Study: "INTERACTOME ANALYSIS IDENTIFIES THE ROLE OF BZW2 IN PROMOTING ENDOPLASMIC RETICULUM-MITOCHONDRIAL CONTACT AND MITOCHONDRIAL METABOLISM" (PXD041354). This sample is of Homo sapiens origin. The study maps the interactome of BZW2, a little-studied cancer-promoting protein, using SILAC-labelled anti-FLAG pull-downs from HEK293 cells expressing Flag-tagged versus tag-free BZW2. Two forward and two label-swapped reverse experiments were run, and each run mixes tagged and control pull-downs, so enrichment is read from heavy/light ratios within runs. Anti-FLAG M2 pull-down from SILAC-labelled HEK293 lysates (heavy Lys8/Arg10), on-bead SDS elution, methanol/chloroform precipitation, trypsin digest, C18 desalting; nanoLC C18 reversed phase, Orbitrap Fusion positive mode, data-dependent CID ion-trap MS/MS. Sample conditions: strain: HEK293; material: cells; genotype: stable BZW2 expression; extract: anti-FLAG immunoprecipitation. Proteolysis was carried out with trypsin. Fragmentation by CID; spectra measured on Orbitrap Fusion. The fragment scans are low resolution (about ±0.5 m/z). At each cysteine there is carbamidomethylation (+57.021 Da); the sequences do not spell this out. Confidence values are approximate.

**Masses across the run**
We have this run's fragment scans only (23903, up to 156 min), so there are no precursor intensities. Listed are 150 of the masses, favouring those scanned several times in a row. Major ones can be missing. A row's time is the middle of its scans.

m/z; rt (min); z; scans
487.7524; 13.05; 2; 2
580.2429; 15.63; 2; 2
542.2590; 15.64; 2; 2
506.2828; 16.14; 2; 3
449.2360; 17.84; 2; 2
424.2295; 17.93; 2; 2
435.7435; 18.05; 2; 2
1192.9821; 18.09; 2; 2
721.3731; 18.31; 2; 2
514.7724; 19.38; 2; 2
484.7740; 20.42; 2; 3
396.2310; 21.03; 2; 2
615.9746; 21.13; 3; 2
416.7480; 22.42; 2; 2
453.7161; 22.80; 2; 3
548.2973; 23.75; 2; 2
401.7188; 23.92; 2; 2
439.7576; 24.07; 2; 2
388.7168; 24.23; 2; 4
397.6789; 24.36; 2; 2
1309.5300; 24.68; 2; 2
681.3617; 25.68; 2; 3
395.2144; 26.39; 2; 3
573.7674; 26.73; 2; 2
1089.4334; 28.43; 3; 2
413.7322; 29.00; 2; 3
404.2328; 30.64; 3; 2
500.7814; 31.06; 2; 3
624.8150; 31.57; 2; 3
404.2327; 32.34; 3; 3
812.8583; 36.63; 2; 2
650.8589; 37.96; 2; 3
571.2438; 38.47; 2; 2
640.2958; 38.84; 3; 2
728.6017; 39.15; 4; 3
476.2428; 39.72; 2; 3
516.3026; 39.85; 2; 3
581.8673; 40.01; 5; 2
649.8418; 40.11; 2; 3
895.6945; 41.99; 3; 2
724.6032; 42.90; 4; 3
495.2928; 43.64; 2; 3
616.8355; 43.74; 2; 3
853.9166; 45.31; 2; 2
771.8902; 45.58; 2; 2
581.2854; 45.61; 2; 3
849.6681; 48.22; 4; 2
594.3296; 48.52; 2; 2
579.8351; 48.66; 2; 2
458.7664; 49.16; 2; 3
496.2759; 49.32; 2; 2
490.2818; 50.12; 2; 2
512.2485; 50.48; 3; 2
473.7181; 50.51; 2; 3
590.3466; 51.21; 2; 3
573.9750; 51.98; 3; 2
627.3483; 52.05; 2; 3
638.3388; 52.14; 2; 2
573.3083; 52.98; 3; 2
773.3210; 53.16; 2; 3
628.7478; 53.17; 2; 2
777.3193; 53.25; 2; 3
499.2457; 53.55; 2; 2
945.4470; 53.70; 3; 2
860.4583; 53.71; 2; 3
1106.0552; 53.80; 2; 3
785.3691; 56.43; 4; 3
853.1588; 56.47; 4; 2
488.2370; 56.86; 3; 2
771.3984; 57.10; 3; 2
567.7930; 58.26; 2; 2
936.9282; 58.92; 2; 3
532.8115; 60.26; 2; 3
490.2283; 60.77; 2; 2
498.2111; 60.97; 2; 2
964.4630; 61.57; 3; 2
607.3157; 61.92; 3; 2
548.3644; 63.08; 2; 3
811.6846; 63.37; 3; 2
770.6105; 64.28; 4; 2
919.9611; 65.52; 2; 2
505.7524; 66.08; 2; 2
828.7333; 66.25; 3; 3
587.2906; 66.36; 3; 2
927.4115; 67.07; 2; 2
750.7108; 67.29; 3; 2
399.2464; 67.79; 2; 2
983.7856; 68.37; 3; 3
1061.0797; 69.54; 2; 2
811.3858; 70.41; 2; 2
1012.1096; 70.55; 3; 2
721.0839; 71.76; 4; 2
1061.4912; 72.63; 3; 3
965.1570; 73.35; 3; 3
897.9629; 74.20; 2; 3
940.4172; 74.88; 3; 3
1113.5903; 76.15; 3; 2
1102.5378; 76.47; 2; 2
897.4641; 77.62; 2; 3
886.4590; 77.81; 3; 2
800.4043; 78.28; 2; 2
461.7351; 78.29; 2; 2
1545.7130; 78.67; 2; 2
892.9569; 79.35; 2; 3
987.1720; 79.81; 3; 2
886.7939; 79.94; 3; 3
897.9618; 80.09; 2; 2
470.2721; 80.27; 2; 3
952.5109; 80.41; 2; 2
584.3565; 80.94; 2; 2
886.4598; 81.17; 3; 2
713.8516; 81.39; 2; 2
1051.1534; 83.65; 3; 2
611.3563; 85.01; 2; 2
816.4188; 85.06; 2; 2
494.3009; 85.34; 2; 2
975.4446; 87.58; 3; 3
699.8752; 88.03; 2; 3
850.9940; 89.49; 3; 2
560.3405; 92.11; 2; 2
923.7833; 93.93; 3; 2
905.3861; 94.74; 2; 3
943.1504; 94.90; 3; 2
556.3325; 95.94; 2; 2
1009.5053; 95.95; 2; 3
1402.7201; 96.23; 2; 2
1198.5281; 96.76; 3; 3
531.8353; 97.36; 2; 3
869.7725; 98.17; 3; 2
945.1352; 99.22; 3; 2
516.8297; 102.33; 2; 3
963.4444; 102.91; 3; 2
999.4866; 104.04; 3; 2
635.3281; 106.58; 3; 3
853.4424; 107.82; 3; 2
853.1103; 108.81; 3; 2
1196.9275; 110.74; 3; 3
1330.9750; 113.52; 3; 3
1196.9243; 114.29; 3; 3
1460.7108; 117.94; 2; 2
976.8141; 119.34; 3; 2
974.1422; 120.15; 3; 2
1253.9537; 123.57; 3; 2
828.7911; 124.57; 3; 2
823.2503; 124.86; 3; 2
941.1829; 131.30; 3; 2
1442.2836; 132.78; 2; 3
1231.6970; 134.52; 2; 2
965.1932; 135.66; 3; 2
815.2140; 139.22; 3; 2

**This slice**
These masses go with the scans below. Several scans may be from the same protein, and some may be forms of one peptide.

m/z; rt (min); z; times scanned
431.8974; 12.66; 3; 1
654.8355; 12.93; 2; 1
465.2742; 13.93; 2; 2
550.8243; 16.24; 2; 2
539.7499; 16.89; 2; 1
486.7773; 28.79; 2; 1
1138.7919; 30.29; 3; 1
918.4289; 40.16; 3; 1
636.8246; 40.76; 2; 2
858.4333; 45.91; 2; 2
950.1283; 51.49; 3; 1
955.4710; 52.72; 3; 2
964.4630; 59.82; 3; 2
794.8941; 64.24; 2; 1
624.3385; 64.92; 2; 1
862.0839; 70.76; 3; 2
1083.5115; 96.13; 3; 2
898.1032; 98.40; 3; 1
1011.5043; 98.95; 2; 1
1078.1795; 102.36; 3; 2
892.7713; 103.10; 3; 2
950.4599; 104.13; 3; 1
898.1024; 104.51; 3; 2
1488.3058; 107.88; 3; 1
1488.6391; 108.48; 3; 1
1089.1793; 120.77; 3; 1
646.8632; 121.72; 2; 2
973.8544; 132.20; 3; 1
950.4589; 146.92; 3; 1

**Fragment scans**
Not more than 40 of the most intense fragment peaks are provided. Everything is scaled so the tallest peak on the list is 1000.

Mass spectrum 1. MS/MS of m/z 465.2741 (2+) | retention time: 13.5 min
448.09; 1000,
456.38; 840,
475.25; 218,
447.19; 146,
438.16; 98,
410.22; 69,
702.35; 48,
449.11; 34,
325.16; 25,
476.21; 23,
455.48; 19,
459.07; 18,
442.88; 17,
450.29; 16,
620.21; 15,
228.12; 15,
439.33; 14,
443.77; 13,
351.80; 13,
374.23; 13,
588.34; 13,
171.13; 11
Peak identities:
| m/z | ion |
|---|---|
| 374.23 | y3 |
| 475.25 | y4 |
| 702.35 | y6 |
| 325.16 | b3-NH3 |
| 438.16 | b4-NH3 |
| 456.38 | prec-H2O^2 |
| 439.33 | b4-NH3 iso1 |
| 476.21 | y4 iso1 |
Suggested sequence: QVNITVQK
Chance of being right: 99%
Other candidates: none close
Protein: Very-long-chain (3R)-3-hydroxyacyl-CoA dehydratase 3 (HACD3, Q9P035)

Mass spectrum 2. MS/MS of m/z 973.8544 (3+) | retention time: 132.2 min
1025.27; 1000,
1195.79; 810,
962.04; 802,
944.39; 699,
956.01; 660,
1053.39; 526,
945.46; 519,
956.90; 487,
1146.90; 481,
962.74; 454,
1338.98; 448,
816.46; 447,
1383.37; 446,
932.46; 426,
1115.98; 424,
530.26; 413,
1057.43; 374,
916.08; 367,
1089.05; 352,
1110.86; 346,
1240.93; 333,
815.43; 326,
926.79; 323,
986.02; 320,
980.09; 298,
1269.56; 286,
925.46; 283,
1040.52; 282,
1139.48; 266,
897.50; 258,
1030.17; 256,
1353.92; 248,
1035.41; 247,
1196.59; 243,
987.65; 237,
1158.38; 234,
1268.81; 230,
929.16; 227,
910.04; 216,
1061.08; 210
Peak identities:
| m/z | ion |
|---|---|
| 530.26 | y4 |
| 944.39 | y8 |
| 1057.43 | y9 |
| 1240.93 | y23^2 |
| 1353.92 | y25^2 |
| 932.46 | b18^2 |
| 1110.86 | b21^2 |
| 1139.48 | b22^2 |
| 1195.79 | b23^2 |
| 1269.56 | b24^2 |
| 1383.37 | b26^2 |
| 1040.52 | y9-NH3 |
| 815.43 | y7 or b7 |
| 1053.39 | y20^2 or b20^2 |
| 945.46 | y8 iso1 |
Suggested sequence: NVLIFDLGGGTFDVSILTIEDGIFEVK[Label:13C(6)15N(2)]
Chance of being right: 90%
Other candidates: none close
Protein: Heat shock cognate 71 kDa protein (HSPA8, P11142) (or a close relative)

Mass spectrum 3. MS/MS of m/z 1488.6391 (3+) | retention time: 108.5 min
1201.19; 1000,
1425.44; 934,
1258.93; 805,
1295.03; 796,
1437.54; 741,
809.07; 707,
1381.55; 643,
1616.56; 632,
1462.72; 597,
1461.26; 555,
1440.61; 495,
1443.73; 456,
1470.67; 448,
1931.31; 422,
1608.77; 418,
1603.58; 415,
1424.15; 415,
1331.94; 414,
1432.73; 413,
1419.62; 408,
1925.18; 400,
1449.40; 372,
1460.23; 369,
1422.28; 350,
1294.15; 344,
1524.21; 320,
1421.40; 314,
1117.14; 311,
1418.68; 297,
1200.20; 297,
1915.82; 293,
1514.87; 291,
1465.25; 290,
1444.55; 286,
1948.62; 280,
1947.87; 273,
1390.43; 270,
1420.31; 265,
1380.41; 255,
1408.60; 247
Peak identities:
| m/z | ion |
|---|---|
| 1616.56 | y13 |
| 809.07 | y13^2 |
| 1201.19 | y20^2 |
| 1258.93 | y21^2 |
| 1294.15 | y22^2 |
| 1381.55 | y24^2 |
| 1437.54 | y25^2 |
| 1418.68 | b12 |
| 1947.87 | b18 |
| 1331.94 | b24^2 |
| 1424.15 | b26^2 |
Suggested sequence: NQPYIDDEWSGLNGLSSADPNSDWNAPAEEWGNWVDEER via the M+1 peak
Chance of being right: 45%
Other candidates: anything else - 55%
Protein: Protein LYRIC (MTDH, Q86UE4), if the peptide is right

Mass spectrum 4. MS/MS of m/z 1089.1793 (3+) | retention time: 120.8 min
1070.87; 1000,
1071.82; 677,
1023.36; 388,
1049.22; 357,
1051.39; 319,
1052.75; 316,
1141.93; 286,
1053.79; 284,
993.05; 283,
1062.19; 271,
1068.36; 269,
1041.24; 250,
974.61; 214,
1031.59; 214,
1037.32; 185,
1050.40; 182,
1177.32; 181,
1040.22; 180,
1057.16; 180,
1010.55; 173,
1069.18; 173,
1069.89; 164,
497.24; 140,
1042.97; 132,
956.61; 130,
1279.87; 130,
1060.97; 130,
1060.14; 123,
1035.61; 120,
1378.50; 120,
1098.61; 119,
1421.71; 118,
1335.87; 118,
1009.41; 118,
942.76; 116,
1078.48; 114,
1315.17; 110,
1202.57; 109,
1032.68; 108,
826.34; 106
Peak identities: nothing assigned
Suggested sequence: unassigned

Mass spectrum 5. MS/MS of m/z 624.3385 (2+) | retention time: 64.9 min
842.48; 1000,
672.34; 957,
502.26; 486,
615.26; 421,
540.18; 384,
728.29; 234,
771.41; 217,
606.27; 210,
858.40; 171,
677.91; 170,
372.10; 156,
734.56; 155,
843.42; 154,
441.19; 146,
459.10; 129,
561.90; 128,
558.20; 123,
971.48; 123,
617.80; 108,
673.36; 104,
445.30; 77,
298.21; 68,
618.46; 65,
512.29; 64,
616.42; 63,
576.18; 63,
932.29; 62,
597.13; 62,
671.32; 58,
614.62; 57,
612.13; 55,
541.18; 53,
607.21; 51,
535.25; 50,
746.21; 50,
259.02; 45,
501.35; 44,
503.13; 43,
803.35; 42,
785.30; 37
Peak identities:
| m/z | ion |
|---|---|
| 298.21 | y2 |
| 445.30 | y3 |
| 502.26 | y4 |
| 672.34 | y6 |
| 771.41 | y7 |
| 858.40 | y8 |
| 971.48 | y9 |
| 576.18 | b5 |
| 746.21 | b7 |
| 803.35 | b8 |
| 259.02 | b2-H2O |
| 372.10 | b3-H2O |
| 459.10 | b4-H2O |
| 558.20 | b5-H2O |
| 728.29 | b7-H2O |
| 785.30 | b8-H2O |
| 503.13 | y4 iso1 |
| 673.36 | y6 iso1 |
Suggested sequence: EM[Oxidation]LSVGLGFLR[Label:13C(6)15N(4)]
Chance of being right: 99%
Other candidates: none close
Protein: Protein LYRIC (MTDH, Q86UE4)

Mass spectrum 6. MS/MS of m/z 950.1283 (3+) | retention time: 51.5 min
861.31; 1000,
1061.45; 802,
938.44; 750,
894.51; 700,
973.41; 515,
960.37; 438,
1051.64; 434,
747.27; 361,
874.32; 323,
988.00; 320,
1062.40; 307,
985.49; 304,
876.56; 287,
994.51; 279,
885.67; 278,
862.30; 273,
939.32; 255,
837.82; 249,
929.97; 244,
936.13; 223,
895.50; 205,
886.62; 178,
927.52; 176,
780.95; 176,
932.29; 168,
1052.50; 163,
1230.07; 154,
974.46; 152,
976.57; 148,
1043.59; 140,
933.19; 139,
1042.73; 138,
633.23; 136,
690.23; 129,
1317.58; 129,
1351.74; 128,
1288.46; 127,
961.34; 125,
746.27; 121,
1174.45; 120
Peak identities:
| m/z | ion |
|---|---|
| 690.23 | y6 |
| 747.27 | y7 |
| 861.31 | y8 |
| 960.37 | y9 |
| 1061.45 | y10 |
| 1174.45 | y11 |
| 938.44 | y18^2 |
| 988.00 | y19^2 |
| 746.27 | b8 |
| 874.32 | b9 |
| 973.41 | b10 |
| 1317.58 | b14 |
| 780.95 | b16^2 |
| 837.82 | b17^2 |
| 894.51 | b18^2 |
| 994.51 | b20^2 |
| 1051.64 | b21^2 |
| 1230.07 | b25^2 |
| 1351.74 | b27^2 |
| 936.13 | b19-H2O^2 |
| 985.49 | b20-H2O^2 |
| 633.23 | y5 or b7 |
| 1288.46 | y12 or y25^2 |
| 862.30 | y8 iso1 |
| 961.34 | y9 iso1 |
| 974.46 | b10 iso1 |
| 1062.40 | y10 iso1 |
Suggested sequence: SGKGDSTLQVSSGLNENLTVNGGGWNEK
Chance of being right: 99%
Other candidates: none close
Protein: Protein LYRIC (MTDH, Q86UE4)

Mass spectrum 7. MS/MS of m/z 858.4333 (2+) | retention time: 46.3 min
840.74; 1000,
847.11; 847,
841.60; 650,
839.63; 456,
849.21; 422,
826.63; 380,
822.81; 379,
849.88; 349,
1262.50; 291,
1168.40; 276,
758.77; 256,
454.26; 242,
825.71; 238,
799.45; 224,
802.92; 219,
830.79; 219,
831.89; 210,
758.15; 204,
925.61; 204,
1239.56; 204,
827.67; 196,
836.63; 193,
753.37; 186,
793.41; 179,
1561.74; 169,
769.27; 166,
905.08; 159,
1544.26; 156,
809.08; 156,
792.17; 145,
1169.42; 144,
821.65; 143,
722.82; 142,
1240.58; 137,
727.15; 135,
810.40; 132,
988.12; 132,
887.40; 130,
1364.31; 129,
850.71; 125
Peak identities:
| m/z | ion |
|---|---|
| 454.26 | y4 |
| 810.40 | y7 |
| 1168.40 | y10 |
| 1239.56 | y11 |
| 809.08 | y14^2 |
| 792.17 | b7 |
| 1262.50 | b11 |
| 1561.74 | b14 |
| 793.41 | y7-NH3 |
| 849.21 | prec-H2O^2 |
| 1169.42 | y10 iso1 |
| 1240.58 | y11 iso1 |
Suggested sequence: VTFEADENENITVVK[Label:13C(6)15N(2)]
Chance of being right: 99%
Other candidates: none close
Protein: MICOS complex subunit MIC19 (CHCHD3, Q9NX63)

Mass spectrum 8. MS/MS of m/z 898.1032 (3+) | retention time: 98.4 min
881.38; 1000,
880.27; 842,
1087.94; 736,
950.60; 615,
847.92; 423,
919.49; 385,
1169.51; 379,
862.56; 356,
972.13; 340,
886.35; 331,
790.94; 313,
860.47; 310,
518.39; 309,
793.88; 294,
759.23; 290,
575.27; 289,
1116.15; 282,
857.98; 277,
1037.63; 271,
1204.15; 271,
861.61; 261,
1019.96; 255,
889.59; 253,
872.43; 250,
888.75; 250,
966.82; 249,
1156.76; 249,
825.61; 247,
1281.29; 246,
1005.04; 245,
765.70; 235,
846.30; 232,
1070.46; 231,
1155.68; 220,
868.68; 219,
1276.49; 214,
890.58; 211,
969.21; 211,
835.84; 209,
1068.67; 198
Peak identities:
| m/z | ion |
|---|---|
| 518.39 | y4 |
| 575.27 | y5 |
| 972.13 | y8 |
| 765.70 | y13^2 |
| 1068.67 | y19^2 |
| 759.23 | b7 |
| 846.30 | b8 |
| 1276.49 | b12 |
| 1087.94 | b20^2 |
| 1169.51 | b21^2 |
| 1116.15 | y20-H2O^2 |
| 1204.15 | b22-H2O^2 |
Suggested sequence: IGWSLTTSGM[Oxidation]LLGEEEFSYGYSLK[Label:13C(6)15N(2)]
Chance of being right: 90%
Other candidates: none close
Protein: Heterogeneous nuclear ribonucleoprotein U (HNRNPU, Q00839)

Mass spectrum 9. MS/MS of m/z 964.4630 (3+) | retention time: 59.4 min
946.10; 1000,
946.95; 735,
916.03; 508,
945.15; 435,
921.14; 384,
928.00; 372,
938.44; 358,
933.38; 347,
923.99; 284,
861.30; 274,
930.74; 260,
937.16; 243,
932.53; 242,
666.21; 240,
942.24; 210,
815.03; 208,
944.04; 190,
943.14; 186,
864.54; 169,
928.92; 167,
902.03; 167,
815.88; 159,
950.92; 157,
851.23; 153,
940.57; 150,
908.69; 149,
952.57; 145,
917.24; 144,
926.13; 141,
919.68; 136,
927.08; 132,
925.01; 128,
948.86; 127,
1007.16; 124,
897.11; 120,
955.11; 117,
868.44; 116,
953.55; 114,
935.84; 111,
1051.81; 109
Peak identities:
| m/z | ion |
|---|---|
| 861.30 | y8 |
| 938.44 | y18^2 |
| 921.14 | y27^3 |
| 916.03 | b18^2 |
Suggested sequence: [Carbamyl]-SGKGDSTLQVSSGLNENLTVNGGGWNEK
Chance of being right: 35%
Other candidates: anything else - 65%
Protein: Protein LYRIC (MTDH, Q86UE4), if the peptide is right

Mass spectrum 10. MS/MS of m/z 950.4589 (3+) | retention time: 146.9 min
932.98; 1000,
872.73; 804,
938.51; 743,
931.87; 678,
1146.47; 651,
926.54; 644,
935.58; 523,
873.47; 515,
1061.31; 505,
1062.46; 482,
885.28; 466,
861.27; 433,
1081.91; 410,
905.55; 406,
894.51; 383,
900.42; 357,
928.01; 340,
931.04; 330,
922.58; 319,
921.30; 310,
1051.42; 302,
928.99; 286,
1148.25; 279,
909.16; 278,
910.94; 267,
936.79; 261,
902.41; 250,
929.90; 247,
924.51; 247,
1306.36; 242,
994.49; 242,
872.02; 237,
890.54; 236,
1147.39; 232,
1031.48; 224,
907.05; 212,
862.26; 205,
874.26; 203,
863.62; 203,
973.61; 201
Peak identities:
| m/z | ion |
|---|---|
| 973.61 | b10 |
| 894.51 | b18^2 |
| 994.49 | b20^2 |
Suggested sequence: SGKGDSTLQVSSGLNENLTVN[Deamidated]GGGWNEK
Chance of being right: 40%
Other candidates: SGKGDSTLQVSSGLNENLTVNGGGWN[Deamidated]EK - 15%; anything else - 45%
Protein: Protein LYRIC (MTDH, Q86UE4), if the peptide is right

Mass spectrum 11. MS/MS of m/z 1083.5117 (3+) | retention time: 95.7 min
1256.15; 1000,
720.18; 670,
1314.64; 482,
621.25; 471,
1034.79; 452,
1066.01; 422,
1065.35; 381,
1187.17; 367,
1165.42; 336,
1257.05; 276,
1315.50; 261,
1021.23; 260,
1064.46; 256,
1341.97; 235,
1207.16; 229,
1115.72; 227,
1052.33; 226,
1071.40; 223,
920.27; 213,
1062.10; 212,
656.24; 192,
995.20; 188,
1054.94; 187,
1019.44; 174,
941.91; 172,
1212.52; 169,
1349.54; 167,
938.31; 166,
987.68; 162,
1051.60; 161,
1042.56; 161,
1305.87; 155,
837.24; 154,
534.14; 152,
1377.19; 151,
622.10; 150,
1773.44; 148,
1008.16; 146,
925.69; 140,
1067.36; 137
Peak identities:
| m/z | ion |
|---|---|
| 534.14 | y4 |
| 621.25 | y5 |
| 720.18 | y6 |
| 920.27 | y8 |
| 1019.44 | y9 |
| 941.91 | y16^2 |
| 1377.19 | y23^2 |
| 938.31 | b9 |
| 1052.33 | b10 |
| 1008.16 | b17^2 |
| 1051.60 | b18^2 |
| 1115.72 | b19^2 |
| 1165.42 | b20^2 |
| 1314.64 | b23^2 |
| 1042.56 | b18-H2O^2 |
| 1256.15 | b22-H2O^2 |
| 1349.54 | b12-NH3 or b24-H2O^2 |
| 622.10 | y5 iso1 |
Suggested sequence: NPNAVVTLENWQFEEWGSQVTVVSSDM[Oxidation]R[Label:13C(6)15N(4)]
Chance of being right: 90%
Other candidates: none close
Protein: Protein arginine N-methyltransferase 5 (PRMT5, O14744)

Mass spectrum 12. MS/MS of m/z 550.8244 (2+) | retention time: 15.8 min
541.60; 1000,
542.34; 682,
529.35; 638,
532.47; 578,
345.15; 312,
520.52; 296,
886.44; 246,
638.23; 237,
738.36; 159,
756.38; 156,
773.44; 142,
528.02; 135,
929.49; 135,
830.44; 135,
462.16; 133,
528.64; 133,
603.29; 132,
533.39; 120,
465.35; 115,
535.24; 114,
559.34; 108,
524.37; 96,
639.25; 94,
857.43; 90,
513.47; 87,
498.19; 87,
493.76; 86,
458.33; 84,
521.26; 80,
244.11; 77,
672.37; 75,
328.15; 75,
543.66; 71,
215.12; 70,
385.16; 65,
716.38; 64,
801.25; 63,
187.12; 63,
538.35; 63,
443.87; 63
Peak identities:
| m/z | ion |
|---|---|
| 603.29 | y5 |
| 716.38 | y6 |
| 830.44 | y7 |
| 929.49 | y8 |
| 465.35 | y8^2 |
| 498.19 | b4 |
| 541.60 | prec-H2O^2 |
Suggested sequence: [Carbamyl]-QVNITVQKK
Chance of being right: 45%
Other candidates: anything else - 55%
Protein: Very-long-chain (3R)-3-hydroxyacyl-CoA dehydratase 3 (HACD3, Q9P035), if the peptide is right

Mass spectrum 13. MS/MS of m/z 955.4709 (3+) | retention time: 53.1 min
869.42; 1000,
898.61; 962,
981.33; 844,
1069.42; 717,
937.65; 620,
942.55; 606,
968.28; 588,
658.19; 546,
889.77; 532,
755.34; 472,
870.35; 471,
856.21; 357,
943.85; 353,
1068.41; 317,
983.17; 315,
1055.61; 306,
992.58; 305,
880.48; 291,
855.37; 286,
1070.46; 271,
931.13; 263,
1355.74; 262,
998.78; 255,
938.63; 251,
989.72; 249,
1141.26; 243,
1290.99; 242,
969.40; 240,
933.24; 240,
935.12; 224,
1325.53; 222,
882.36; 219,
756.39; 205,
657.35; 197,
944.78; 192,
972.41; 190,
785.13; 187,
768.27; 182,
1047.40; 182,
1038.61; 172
Peak identities:
| m/z | ion |
|---|---|
| 755.34 | y7 |
| 869.42 | y8 |
| 968.28 | y9 |
| 1069.42 | y10 |
| 855.37 | y16^2 |
| 942.55 | y18^2 |
| 882.36 | b9 |
| 981.33 | b10 |
| 1068.41 | b11 |
| 1325.53 | b14 |
| 785.13 | b16^2 |
| 898.61 | b18^2 |
| 998.78 | b20^2 |
| 1055.61 | b21^2 |
| 1141.26 | b24^2 |
| 1290.99 | b26^2 |
| 1355.74 | b27^2 |
| 756.39 | y7 iso1 |
| 870.35 | y8 iso1 |
| 969.40 | y9 iso1 |
| 1070.46 | y10 iso1 |
Suggested sequence: SGK[Label:13C(6)15N(2)]GDSTLQVSSGLNENLTVNGGGWNEK[Label:13C(6)15N(2)]
Chance of being right: 90%
Other candidates: none close
Protein: Protein LYRIC (MTDH, Q86UE4)

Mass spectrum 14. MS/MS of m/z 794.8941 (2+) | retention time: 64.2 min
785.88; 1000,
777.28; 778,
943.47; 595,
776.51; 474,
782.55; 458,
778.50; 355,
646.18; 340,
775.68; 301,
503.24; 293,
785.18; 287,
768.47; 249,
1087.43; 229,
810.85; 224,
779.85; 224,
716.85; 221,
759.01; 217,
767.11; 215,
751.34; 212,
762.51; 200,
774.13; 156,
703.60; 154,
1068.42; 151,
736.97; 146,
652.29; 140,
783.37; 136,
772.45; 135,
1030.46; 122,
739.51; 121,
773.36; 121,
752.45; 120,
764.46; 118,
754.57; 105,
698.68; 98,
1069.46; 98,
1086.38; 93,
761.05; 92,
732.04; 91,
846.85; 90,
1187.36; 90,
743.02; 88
Peak identities:
| m/z | ion |
|---|---|
| 503.24 | y4 |
| 943.47 | y8 |
| 1030.46 | y9 |
| 1087.43 | y10 |
| 652.29 | y12^2 |
| 716.85 | y13^2 |
| 646.18 | b6 |
| 1086.38 | b10 |
| 1187.36 | b11 |
| 1068.42 | b10-H2O |
| 785.88 | prec-H2O^2 |
| 1069.46 | b10-H2O iso1 |
Suggested sequence: [Carbamyl]-LESEGSPETLTNLR
Chance of being right: 85%
Other candidates: anything else - 15%
Protein: Very-long-chain (3R)-3-hydroxyacyl-CoA dehydratase 3 (HACD3, Q9P035)

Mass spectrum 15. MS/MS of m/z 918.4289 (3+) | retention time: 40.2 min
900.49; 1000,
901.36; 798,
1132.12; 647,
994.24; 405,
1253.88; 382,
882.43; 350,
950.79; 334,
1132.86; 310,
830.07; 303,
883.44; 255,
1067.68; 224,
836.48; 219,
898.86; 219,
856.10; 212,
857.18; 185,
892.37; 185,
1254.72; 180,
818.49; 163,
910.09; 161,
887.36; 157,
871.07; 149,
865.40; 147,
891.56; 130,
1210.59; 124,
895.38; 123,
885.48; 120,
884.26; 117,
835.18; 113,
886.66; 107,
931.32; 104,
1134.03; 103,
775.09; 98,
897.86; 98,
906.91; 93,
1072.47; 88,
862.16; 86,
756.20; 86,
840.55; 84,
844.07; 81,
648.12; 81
Peak identities:
| m/z | ion |
|---|---|
| 950.79 | y19^2 |
| 994.24 | y20^2 |
| 1067.68 | y21^2 |
| 1132.12 | y22^2 |
| 1210.59 | y24^2 |
| 1253.88 | y25^2 |
| 844.07 | b17-H2O^2 |
Suggested sequence: SCSGVEFSTSGSSNTDTGK[Label:13C(6)15N(2)]VTGTLETK[Label:13C(6)15N(2)]
Chance of being right: 90%
Other candidates: none close
Protein: Non-selective voltage-gated ion channel VDAC2 (VDAC2, P45880)

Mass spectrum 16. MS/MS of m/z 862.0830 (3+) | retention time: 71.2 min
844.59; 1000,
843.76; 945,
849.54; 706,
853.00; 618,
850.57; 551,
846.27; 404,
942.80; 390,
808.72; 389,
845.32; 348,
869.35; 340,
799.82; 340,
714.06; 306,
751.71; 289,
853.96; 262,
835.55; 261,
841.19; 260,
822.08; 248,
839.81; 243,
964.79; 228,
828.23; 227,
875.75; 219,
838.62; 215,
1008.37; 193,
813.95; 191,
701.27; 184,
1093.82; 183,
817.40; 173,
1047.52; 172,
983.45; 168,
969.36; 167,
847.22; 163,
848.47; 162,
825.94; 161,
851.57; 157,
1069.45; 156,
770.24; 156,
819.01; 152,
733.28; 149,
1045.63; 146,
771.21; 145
Peak identities:
| m/z | ion |
|---|---|
| 869.35 | y8 |
| 1069.45 | y10 |
| 942.80 | y18^2 |
| 701.27 | b7 |
| 1045.63 | b11 |
| 808.72 | b16^2 |
| 799.82 | b16-H2O^2 |
| 849.54 | b17-H2O^2 |
| 770.24 | y14^2 or b8-H2O |
Suggested sequence: GDSTLQVSSGLNENLTVNGGGWNEK[Label:13C(6)15N(2)]
Chance of being right: 35%
Other candidates: anything else - 65%
Protein: Protein LYRIC (MTDH, Q86UE4), if the peptide is right

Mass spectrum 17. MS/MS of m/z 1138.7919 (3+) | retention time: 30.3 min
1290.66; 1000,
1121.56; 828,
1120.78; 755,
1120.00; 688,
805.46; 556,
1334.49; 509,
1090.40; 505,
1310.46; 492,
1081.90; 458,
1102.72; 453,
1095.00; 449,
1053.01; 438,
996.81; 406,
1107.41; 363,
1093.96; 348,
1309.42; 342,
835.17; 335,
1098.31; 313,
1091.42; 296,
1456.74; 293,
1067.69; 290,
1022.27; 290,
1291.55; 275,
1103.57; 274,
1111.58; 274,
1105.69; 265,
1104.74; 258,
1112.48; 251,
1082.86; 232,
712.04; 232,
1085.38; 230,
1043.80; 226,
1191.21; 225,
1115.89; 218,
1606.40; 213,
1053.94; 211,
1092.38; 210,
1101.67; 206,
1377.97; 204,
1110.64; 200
Peak identities:
| m/z | ion |
|---|---|
| 1022.27 | y10 |
| 1310.46 | y13 |
| 805.46 | y16^2 |
| 1191.21 | y22^2 |
| 1290.66 | y24^2 |
| 1334.49 | y25^2 |
| 1377.97 | y26^2 |
| 1456.74 | y28^2 |
| 835.17 | b10 |
| 996.81 | b20^2 |
| 1053.01 | b21^2 |
| 1081.90 | b22^2 |
| 1043.80 | b21-H2O^2 |
| 1606.40 | b32^2 or y32-NH3^2 |
Suggested sequence: EGGGDSSASSPTEEEQEQGEIGACSDEGTAQ[Deamidated]EGK
Chance of being right: 70%
Other candidates: anything else - 30%
Protein: MARCKS-related protein (MARCKSL1, P49006), if the peptide is right

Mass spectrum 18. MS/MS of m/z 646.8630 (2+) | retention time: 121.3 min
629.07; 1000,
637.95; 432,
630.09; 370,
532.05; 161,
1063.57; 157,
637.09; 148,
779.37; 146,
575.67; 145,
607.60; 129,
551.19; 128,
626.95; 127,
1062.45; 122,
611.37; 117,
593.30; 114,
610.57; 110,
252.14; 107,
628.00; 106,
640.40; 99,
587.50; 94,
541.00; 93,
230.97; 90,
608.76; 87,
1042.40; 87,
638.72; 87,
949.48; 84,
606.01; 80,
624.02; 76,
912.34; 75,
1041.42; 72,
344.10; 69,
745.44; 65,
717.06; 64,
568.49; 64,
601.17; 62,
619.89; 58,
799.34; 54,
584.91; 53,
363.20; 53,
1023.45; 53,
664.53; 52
Peak identities:
| m/z | ion |
|---|---|
| 252.14 | y2 |
| 551.19 | y5 |
| 779.37 | y7 |
| 949.48 | y9 |
| 1062.45 | y10 |
| 532.05 | y10^2 |
| 230.97 | b2 |
| 344.10 | b3 |
| 629.07 | b6 |
| 799.34 | b8 |
| 912.34 | b9 |
| 1041.42 | b10 |
| 363.20 | y3-H2O |
| 1023.45 | b10-H2O |
| 601.17 | a6 |
| 637.95 | prec-H2O^2 |
| 630.09 | b6 iso1 |
Suggested sequence: TELGLDLGLEPK[Label:13C(6)15N(2)]
Chance of being right: 99%
Other candidates: none close
Protein: Protein LYRIC (MTDH, Q86UE4)

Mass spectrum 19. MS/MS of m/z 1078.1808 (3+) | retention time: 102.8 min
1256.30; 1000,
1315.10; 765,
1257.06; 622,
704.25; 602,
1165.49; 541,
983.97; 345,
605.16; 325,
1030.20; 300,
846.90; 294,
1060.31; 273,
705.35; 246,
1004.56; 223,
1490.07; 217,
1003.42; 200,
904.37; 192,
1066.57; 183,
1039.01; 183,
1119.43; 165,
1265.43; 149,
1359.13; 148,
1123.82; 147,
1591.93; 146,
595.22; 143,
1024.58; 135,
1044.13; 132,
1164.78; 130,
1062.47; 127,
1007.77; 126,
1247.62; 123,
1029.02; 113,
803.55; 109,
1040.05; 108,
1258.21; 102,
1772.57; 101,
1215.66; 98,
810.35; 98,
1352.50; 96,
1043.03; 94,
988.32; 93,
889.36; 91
Compared with scan 11, the neutral mass is about 15.99 Da lighter. Shared peaks include scan 11's b17^2, b20^2 and b23^2. Shifted by that mass: that scan's y5 to 605.16, y6 to 704.25, y8 to 904.37, y9 to 1003.42.
Peak identities:
| m/z | ion |
|---|---|
| 605.16 | y5 |
| 704.25 | y6 |
| 904.37 | y8 |
| 1003.42 | y9 |
| 595.22 | b6 |
| 1007.77 | b17^2 |
| 1165.49 | b20^2 |
| 1215.66 | b21^2 |
| 1265.43 | b22^2 |
| 1315.10 | b23^2 |
| 1256.30 | b22-H2O^2 |
| 705.35 | y6 iso1 |
Suggested sequence: NPNAVVTLENWQFEEWGSQVTVVSSDMR[Label:13C(6)15N(4)]
Chance of being right: 60%
Other candidates: anything else - 40%
Protein: Protein arginine N-methyltransferase 5 (PRMT5, O14744), if the peptide is right

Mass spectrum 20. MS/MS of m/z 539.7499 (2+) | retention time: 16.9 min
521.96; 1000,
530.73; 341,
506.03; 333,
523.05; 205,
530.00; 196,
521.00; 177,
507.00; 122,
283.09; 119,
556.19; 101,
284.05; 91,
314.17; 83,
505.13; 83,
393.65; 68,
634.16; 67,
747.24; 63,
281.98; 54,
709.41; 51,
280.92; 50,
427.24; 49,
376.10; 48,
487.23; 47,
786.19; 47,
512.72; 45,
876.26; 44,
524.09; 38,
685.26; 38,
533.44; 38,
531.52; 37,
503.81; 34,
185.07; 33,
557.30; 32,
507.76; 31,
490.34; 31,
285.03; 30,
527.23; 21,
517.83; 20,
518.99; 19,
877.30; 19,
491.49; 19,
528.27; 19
Peak identities:
| m/z | ion |
|---|---|
| 185.07 | y1 |
| 314.17 | y2 |
| 427.24 | y3 |
| 556.19 | y4 |
| 685.26 | y5 |
| 786.19 | y6 |
| 393.65 | y6^2 |
| 376.10 | b3-H2O |
| 505.13 | b4-H2O |
| 634.16 | b5-H2O |
| 747.24 | b6-H2O |
| 876.26 | b7-H2O |
| 530.73 | prec-H2O^2 |
| 557.30 | y4 iso1 |
| 877.30 | b7-H2O iso1 |
Suggested sequence: EYTEEIER[Label:13C(6)15N(4)]
Chance of being right: 99%
Other candidates: none close
Protein: Kinesin-like protein KIF11 (KIF11, P52732)

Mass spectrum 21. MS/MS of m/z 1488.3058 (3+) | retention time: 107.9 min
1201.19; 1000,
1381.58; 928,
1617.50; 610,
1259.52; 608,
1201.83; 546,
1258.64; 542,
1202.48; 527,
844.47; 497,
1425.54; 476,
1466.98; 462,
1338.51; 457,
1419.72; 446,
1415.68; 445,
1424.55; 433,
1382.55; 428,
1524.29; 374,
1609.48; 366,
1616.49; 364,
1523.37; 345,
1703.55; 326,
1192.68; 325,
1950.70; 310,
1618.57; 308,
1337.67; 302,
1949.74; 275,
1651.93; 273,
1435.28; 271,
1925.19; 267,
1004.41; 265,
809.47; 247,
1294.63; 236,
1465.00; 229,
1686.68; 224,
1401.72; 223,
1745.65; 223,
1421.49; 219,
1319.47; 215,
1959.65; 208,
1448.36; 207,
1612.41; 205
Peak identities:
| m/z | ion |
|---|---|
| 1004.41 | y8 |
| 1319.47 | y10 |
| 1448.36 | y11 |
| 1616.49 | y13 |
| 844.47 | y14^2 |
| 1201.19 | y20^2 |
| 1258.64 | y21^2 |
| 1337.67 | y23^2 |
| 1523.37 | y27^2 |
| 1651.93 | y30^2 |
| 1424.55 | b26^2 |
| 1401.72 | b12-NH3 |
| 1949.74 | b35-H2O^2 or b35-NH3^2 |
Suggested sequence: NQPYIDDEWSGLNGLSSADPNSDWNAPAEEWGNWVDEER
Chance of being right: 90%
Other candidates: none close
Protein: Protein LYRIC (MTDH, Q86UE4)

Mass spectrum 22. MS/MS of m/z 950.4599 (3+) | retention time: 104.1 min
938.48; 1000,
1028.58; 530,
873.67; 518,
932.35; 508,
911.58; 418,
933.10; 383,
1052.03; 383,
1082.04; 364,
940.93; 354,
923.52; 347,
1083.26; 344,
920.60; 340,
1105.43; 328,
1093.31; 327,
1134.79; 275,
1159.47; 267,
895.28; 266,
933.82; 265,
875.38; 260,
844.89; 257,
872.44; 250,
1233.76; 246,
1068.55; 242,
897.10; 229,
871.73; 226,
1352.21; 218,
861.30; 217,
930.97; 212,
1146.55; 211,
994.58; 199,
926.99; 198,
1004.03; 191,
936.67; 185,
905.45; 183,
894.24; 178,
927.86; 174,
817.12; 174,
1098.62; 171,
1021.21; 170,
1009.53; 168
Peak identities: nothing assigned
Suggested sequence: unidentified

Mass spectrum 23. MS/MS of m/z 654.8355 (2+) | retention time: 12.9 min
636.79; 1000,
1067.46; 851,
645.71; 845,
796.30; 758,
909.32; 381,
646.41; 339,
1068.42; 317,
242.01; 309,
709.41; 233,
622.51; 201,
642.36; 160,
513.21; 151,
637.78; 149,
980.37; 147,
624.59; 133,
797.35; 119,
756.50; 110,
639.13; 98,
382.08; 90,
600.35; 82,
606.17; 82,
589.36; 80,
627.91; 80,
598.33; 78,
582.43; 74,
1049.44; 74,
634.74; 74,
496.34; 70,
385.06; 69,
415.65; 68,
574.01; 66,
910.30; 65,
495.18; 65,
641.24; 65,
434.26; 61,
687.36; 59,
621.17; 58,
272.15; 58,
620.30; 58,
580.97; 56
Peak identities:
| m/z | ion |
|---|---|
| 434.26 | y4 |
| 622.51 | y6 |
| 709.41 | y7 |
| 796.30 | y8 |
| 909.32 | y9 |
| 980.37 | y10 |
| 1067.46 | y11 |
| 598.33 | y12^2 |
| 242.01 | b2 |
| 513.21 | b5 |
| 600.35 | b6 |
| 687.36 | b7 |
| 1049.44 | y11-H2O |
| 589.36 | y12-H2O^2 |
| 382.08 | b4-H2O |
| 495.18 | b5-H2O |
| 496.34 | b5-NH3 |
| 582.43 | b6-H2O |
| 756.50 | b8-H2O |
| 645.71 | prec-H2O^2 |
| 797.35 | y8 iso1 |
| 910.30 | y9 iso1 |
| 1068.42 | y11 iso1 |
Suggested sequence: LQSALSSSTSAEK
Chance of being right: 99%
Other candidates: none close
Protein: Etoposide-induced protein 2.4 homolog (EI24, O14681)

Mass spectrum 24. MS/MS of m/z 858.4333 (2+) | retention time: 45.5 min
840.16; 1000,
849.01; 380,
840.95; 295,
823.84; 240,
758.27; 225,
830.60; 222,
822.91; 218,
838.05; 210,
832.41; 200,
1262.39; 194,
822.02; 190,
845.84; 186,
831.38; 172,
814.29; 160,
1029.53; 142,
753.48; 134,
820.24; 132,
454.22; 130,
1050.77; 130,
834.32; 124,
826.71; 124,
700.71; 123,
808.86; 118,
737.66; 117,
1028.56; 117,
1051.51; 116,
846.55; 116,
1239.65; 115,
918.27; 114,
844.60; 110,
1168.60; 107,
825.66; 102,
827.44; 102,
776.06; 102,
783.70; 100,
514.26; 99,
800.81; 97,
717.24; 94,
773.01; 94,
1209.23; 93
The same precursor as scan 7. Recurring here: that scan's b11, y4, y10, y11 and y14^2.
Peak identities:
| m/z | ion |
|---|---|
| 454.22 | y4 |
| 1168.60 | y10 |
| 1239.65 | y11 |
| 808.86 | y14^2 |
| 1262.39 | b11 |
| 849.01 | prec-H2O^2 |
Suggested sequence: VTFEADENENITVVK[Label:13C(6)15N(2)]
Chance of being right: 70%
Other candidates: anything else - 30%
Protein: MICOS complex subunit MIC19 (CHCHD3, Q9NX63), if the peptide is right

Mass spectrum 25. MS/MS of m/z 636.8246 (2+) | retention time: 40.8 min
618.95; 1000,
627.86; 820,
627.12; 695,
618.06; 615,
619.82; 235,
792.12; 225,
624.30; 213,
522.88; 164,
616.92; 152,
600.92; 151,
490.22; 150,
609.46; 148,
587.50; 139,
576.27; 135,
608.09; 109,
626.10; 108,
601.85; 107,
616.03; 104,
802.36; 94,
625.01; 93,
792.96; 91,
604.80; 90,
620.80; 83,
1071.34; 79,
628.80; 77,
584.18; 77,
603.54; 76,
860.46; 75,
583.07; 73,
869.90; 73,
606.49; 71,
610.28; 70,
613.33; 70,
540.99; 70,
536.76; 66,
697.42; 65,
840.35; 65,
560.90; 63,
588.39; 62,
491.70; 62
Peak identities: nothing assigned
Suggested sequence: none found

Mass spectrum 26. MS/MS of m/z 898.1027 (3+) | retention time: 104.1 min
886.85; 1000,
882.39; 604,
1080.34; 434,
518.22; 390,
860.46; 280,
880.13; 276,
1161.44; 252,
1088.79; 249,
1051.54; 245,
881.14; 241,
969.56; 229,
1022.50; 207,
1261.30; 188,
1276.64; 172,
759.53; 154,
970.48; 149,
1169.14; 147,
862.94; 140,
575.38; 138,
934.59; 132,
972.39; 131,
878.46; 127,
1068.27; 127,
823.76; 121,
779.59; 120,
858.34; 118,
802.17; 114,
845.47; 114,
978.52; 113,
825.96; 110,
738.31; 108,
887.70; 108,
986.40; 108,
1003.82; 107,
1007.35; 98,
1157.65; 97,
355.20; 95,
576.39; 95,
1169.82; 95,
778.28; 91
The same precursor as scan 8, but 6 min later. Shared peaks include scan 8's b7, b12, b21^2, y4, y5 and y8.
Peak identities:
| m/z | ion |
|---|---|
| 355.20 | y3 |
| 518.22 | y4 |
| 575.38 | y5 |
| 738.31 | y6 |
| 972.39 | y8 |
| 759.53 | b7 |
| 1276.64 | b12 |
| 934.59 | b17^2 |
| 1169.82 | b21^2 |
| 1022.50 | a10 |
| 886.85 | y15-H2O^2 or y15-NH3^2 |
Suggested sequence: IGWSLTTSGM[Oxidation]LLGEEEFSYGYSLK[Label:13C(6)15N(2)]
Chance of being right: 90%
Other candidates: none close
Protein: Heterogeneous nuclear ribonucleoprotein U (HNRNPU, Q00839)

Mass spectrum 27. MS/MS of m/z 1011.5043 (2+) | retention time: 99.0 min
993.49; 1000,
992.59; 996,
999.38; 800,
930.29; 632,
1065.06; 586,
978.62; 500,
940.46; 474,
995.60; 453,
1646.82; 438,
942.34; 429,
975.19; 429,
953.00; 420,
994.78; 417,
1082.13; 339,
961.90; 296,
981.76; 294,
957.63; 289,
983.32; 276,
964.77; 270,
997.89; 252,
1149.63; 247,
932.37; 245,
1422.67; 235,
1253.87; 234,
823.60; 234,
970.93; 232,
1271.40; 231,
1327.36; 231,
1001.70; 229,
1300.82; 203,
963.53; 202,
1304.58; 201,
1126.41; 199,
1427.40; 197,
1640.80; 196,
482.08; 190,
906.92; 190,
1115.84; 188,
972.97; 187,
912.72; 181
Peak identities: nothing assigned
Suggested sequence: no peptide assigned

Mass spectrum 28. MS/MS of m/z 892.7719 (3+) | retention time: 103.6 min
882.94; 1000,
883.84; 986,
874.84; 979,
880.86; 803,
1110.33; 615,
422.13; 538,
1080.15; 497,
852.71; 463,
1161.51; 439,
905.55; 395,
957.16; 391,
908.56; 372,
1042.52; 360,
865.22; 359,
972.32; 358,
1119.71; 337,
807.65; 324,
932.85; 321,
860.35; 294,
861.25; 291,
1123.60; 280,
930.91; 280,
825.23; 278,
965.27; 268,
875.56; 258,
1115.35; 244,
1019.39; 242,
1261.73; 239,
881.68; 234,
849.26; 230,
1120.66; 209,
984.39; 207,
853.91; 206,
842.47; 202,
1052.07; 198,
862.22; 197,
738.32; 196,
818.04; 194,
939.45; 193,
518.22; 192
Relative to scan 26, the neutral mass is about 15.99 Da lighter. Shared peaks include that scan's y4, y6 and y8. Moved by the same mass, divided by the ion's charge: that scan's b21^2 to 1161.51.
Peak identities:
| m/z | ion |
|---|---|
| 518.22 | y4 |
| 738.32 | y6 |
| 825.23 | y7 |
| 972.32 | y8 |
| 852.71 | b16^2 |
| 1080.15 | b20^2 |
| 1161.51 | b21^2 |
| 1261.73 | b23^2 |
| 1042.52 | b19-H2O^2 |
| 875.56 | a9 |
Suggested sequence: IGWSLTTSGMLLGEEEFSYGYSLK[Label:13C(6)15N(2)]
Chance of being right: 60%
Other candidates: anything else - 40%
Protein: Heterogeneous nuclear ribonucleoprotein U (HNRNPU, Q00839), if the peptide is right

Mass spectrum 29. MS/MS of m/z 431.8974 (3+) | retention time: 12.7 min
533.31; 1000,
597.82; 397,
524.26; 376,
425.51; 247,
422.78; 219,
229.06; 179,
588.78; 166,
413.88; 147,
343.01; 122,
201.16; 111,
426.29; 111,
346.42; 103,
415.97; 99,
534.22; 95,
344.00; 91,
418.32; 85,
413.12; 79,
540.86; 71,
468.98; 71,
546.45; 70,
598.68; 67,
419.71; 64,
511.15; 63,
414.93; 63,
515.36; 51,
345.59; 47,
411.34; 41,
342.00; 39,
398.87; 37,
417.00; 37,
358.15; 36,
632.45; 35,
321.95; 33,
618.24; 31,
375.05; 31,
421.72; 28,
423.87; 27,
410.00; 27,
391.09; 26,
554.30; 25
Peak identities:
| m/z | ion |
|---|---|
| 418.32 | y7^2 |
| 468.98 | y8^2 |
| 533.31 | y9^2 |
| 597.82 | y10^2 |
| 229.06 | b2 |
| 358.15 | b3 |
| 413.88 | b7^2 |
| 524.26 | y9-H2O^2 |
| 588.78 | y10-H2O^2 |
| 201.16 | a2 |
Suggested sequence: VEETTEHLVTK[Label:13C(6)15N(2)]
Chance of being right: 99%
Other candidates: none close
Protein: Kinesin-like protein KIF11 (KIF11, P52732)

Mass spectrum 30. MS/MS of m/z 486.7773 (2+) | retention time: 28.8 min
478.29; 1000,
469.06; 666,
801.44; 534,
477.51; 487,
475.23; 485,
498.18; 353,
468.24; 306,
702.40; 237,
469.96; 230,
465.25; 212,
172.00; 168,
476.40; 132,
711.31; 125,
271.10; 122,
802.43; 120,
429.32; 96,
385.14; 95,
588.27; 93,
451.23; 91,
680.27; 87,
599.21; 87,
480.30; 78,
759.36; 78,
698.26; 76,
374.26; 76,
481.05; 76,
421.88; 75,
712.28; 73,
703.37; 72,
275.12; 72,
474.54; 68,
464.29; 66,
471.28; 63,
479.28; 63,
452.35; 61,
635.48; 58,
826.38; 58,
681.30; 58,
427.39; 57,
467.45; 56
Against scan 1, the neutral mass is about 43.01 Da heavier. Recurring here: scan 1's y3, y4 and y6.
Peak identities:
| m/z | ion |
|---|---|
| 275.12 | y2 |
| 374.26 | y3 |
| 475.23 | y4 |
| 588.27 | y5 |
| 702.40 | y6 |
| 801.44 | y7 |
| 172.00 | b1 |
| 271.10 | b2 |
| 385.14 | b3 |
| 498.18 | b4 |
| 599.21 | b5 |
| 698.26 | b6 |
| 826.38 | b7 |
| 480.30 | b4-H2O |
| 680.27 | b6-H2O |
| 477.51 | prec-H2O^2 |
| 476.40 | y4 iso1 |
| 703.37 | y6 iso1 |
| 802.43 | y7 iso1 |
Suggested sequence: [Carbamyl]-QVNITVQK
Chance of being right: 90%
Other candidates: none close
Protein: Very-long-chain (3R)-3-hydroxyacyl-CoA dehydratase 3 (HACD3, Q9P035)

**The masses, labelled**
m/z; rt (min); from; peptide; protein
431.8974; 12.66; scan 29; VEETTEHLVTK[Label:13C(6)15N(2)]; KIF11
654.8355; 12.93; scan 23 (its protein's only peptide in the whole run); LQSALSSSTSAEK; EI24 (rests on one peptide)
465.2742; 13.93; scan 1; QVNITVQK; HACD3
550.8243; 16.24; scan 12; [Carbamyl]-QVNITVQKK (only a guess); HACD3, if the peptide is right
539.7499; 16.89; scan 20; EYTEEIER[Label:13C(6)15N(4)]; KIF11
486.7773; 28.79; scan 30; [Carbamyl]-QVNITVQK; HACD3
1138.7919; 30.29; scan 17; EGGGDSSASSPTEEEQEQGEIGACSDEGTAQ[Deamidated]EGK (uncertain); MARCKSL1, if the peptide is right
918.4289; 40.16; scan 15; SCSGVEFSTSGSSNTDTGK[Label:13C(6)15N(2)]VTGTLETK[Label:13C(6)15N(2)]; VDAC2
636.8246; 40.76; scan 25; unassigned; -
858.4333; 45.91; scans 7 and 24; VTFEADENENITVVK[Label:13C(6)15N(2)]; CHCHD3
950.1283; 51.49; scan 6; SGKGDSTLQVSSGLNENLTVNGGGWNEK; MTDH
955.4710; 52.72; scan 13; SGK[Label:13C(6)15N(2)]GDSTLQVSSGLNENLTVNGGGWNEK[Label:13C(6)15N(2)]; MTDH
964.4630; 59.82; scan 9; [Carbamyl]-SGKGDSTLQVSSGLNENLTVNGGGWNEK (only a guess); MTDH, if the peptide is right
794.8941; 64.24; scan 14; [Carbamyl]-LESEGSPETLTNLR; HACD3
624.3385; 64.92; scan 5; EM[Oxidation]LSVGLGFLR[Label:13C(6)15N(4)]; MTDH
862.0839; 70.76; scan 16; GDSTLQVSSGLNENLTVNGGGWNEK[Label:13C(6)15N(2)] (only a guess); MTDH, if the peptide is right
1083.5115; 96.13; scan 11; NPNAVVTLENWQFEEWGSQVTVVSSDM[Oxidation]R[Label:13C(6)15N(4)]; PRMT5
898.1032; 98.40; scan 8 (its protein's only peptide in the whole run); IGWSLTTSGM[Oxidation]LLGEEEFSYGYSLK[Label:13C(6)15N(2)]; HNRNPU (rests on one peptide)
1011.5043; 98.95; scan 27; unassigned; -
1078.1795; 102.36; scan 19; NPNAVVTLENWQFEEWGSQVTVVSSDMR[Label:13C(6)15N(4)] (uncertain); PRMT5, if the peptide is right
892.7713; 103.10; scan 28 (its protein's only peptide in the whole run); IGWSLTTSGMLLGEEEFSYGYSLK[Label:13C(6)15N(2)] (uncertain); HNRNPU, if the peptide is right (rests on one peptide)
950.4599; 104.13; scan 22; unassigned; -
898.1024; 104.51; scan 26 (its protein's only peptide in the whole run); IGWSLTTSGM[Oxidation]LLGEEEFSYGYSLK[Label:13C(6)15N(2)]; HNRNPU (rests on one peptide)
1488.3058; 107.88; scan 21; NQPYIDDEWSGLNGLSSADPNSDWNAPAEEWGNWVDEER; MTDH
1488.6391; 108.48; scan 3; NQPYIDDEWSGLNGLSSADPNSDWNAPAEEWGNWVDEER via the M+1 peak (only a guess); MTDH, if the peptide is right
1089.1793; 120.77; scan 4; unassigned; -
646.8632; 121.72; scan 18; TELGLDLGLEPK[Label:13C(6)15N(2)]; MTDH
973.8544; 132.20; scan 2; NVLIFDLGGGTFDVSILTIEDGIFEVK[Label:13C(6)15N(2)]; HSPA8 (or a close relative)
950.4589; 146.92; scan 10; SGKGDSTLQVSSGLNENLTVN[Deamidated]GGGWNEK (only a guess); MTDH, if the peptide is right

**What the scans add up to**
- Scans 1, 14 and 30: 2 peptides of Very-long-chain (3R)-3-hydroxyacyl-CoA dehydratase 3 (HACD3, Q9P035). These scans cover residues 77-84 and 133-146 of its 362 residues. Scan 12 may belong here too.
- Scans 5, 6, 13, 18 and 21: 4 peptides of Protein LYRIC (MTDH, Q86UE4). These scans cover residues 23-45, 262-289 and 371-409 of its 582 residues. Scans 3, 9, 10 and 16 may belong here too.
- Scans 20 and 29: 2 peptides of Kinesin-like protein KIF11 (KIF11, P52732). These scans cover residues 377-384 and 1035-1045 of its 1056 residues.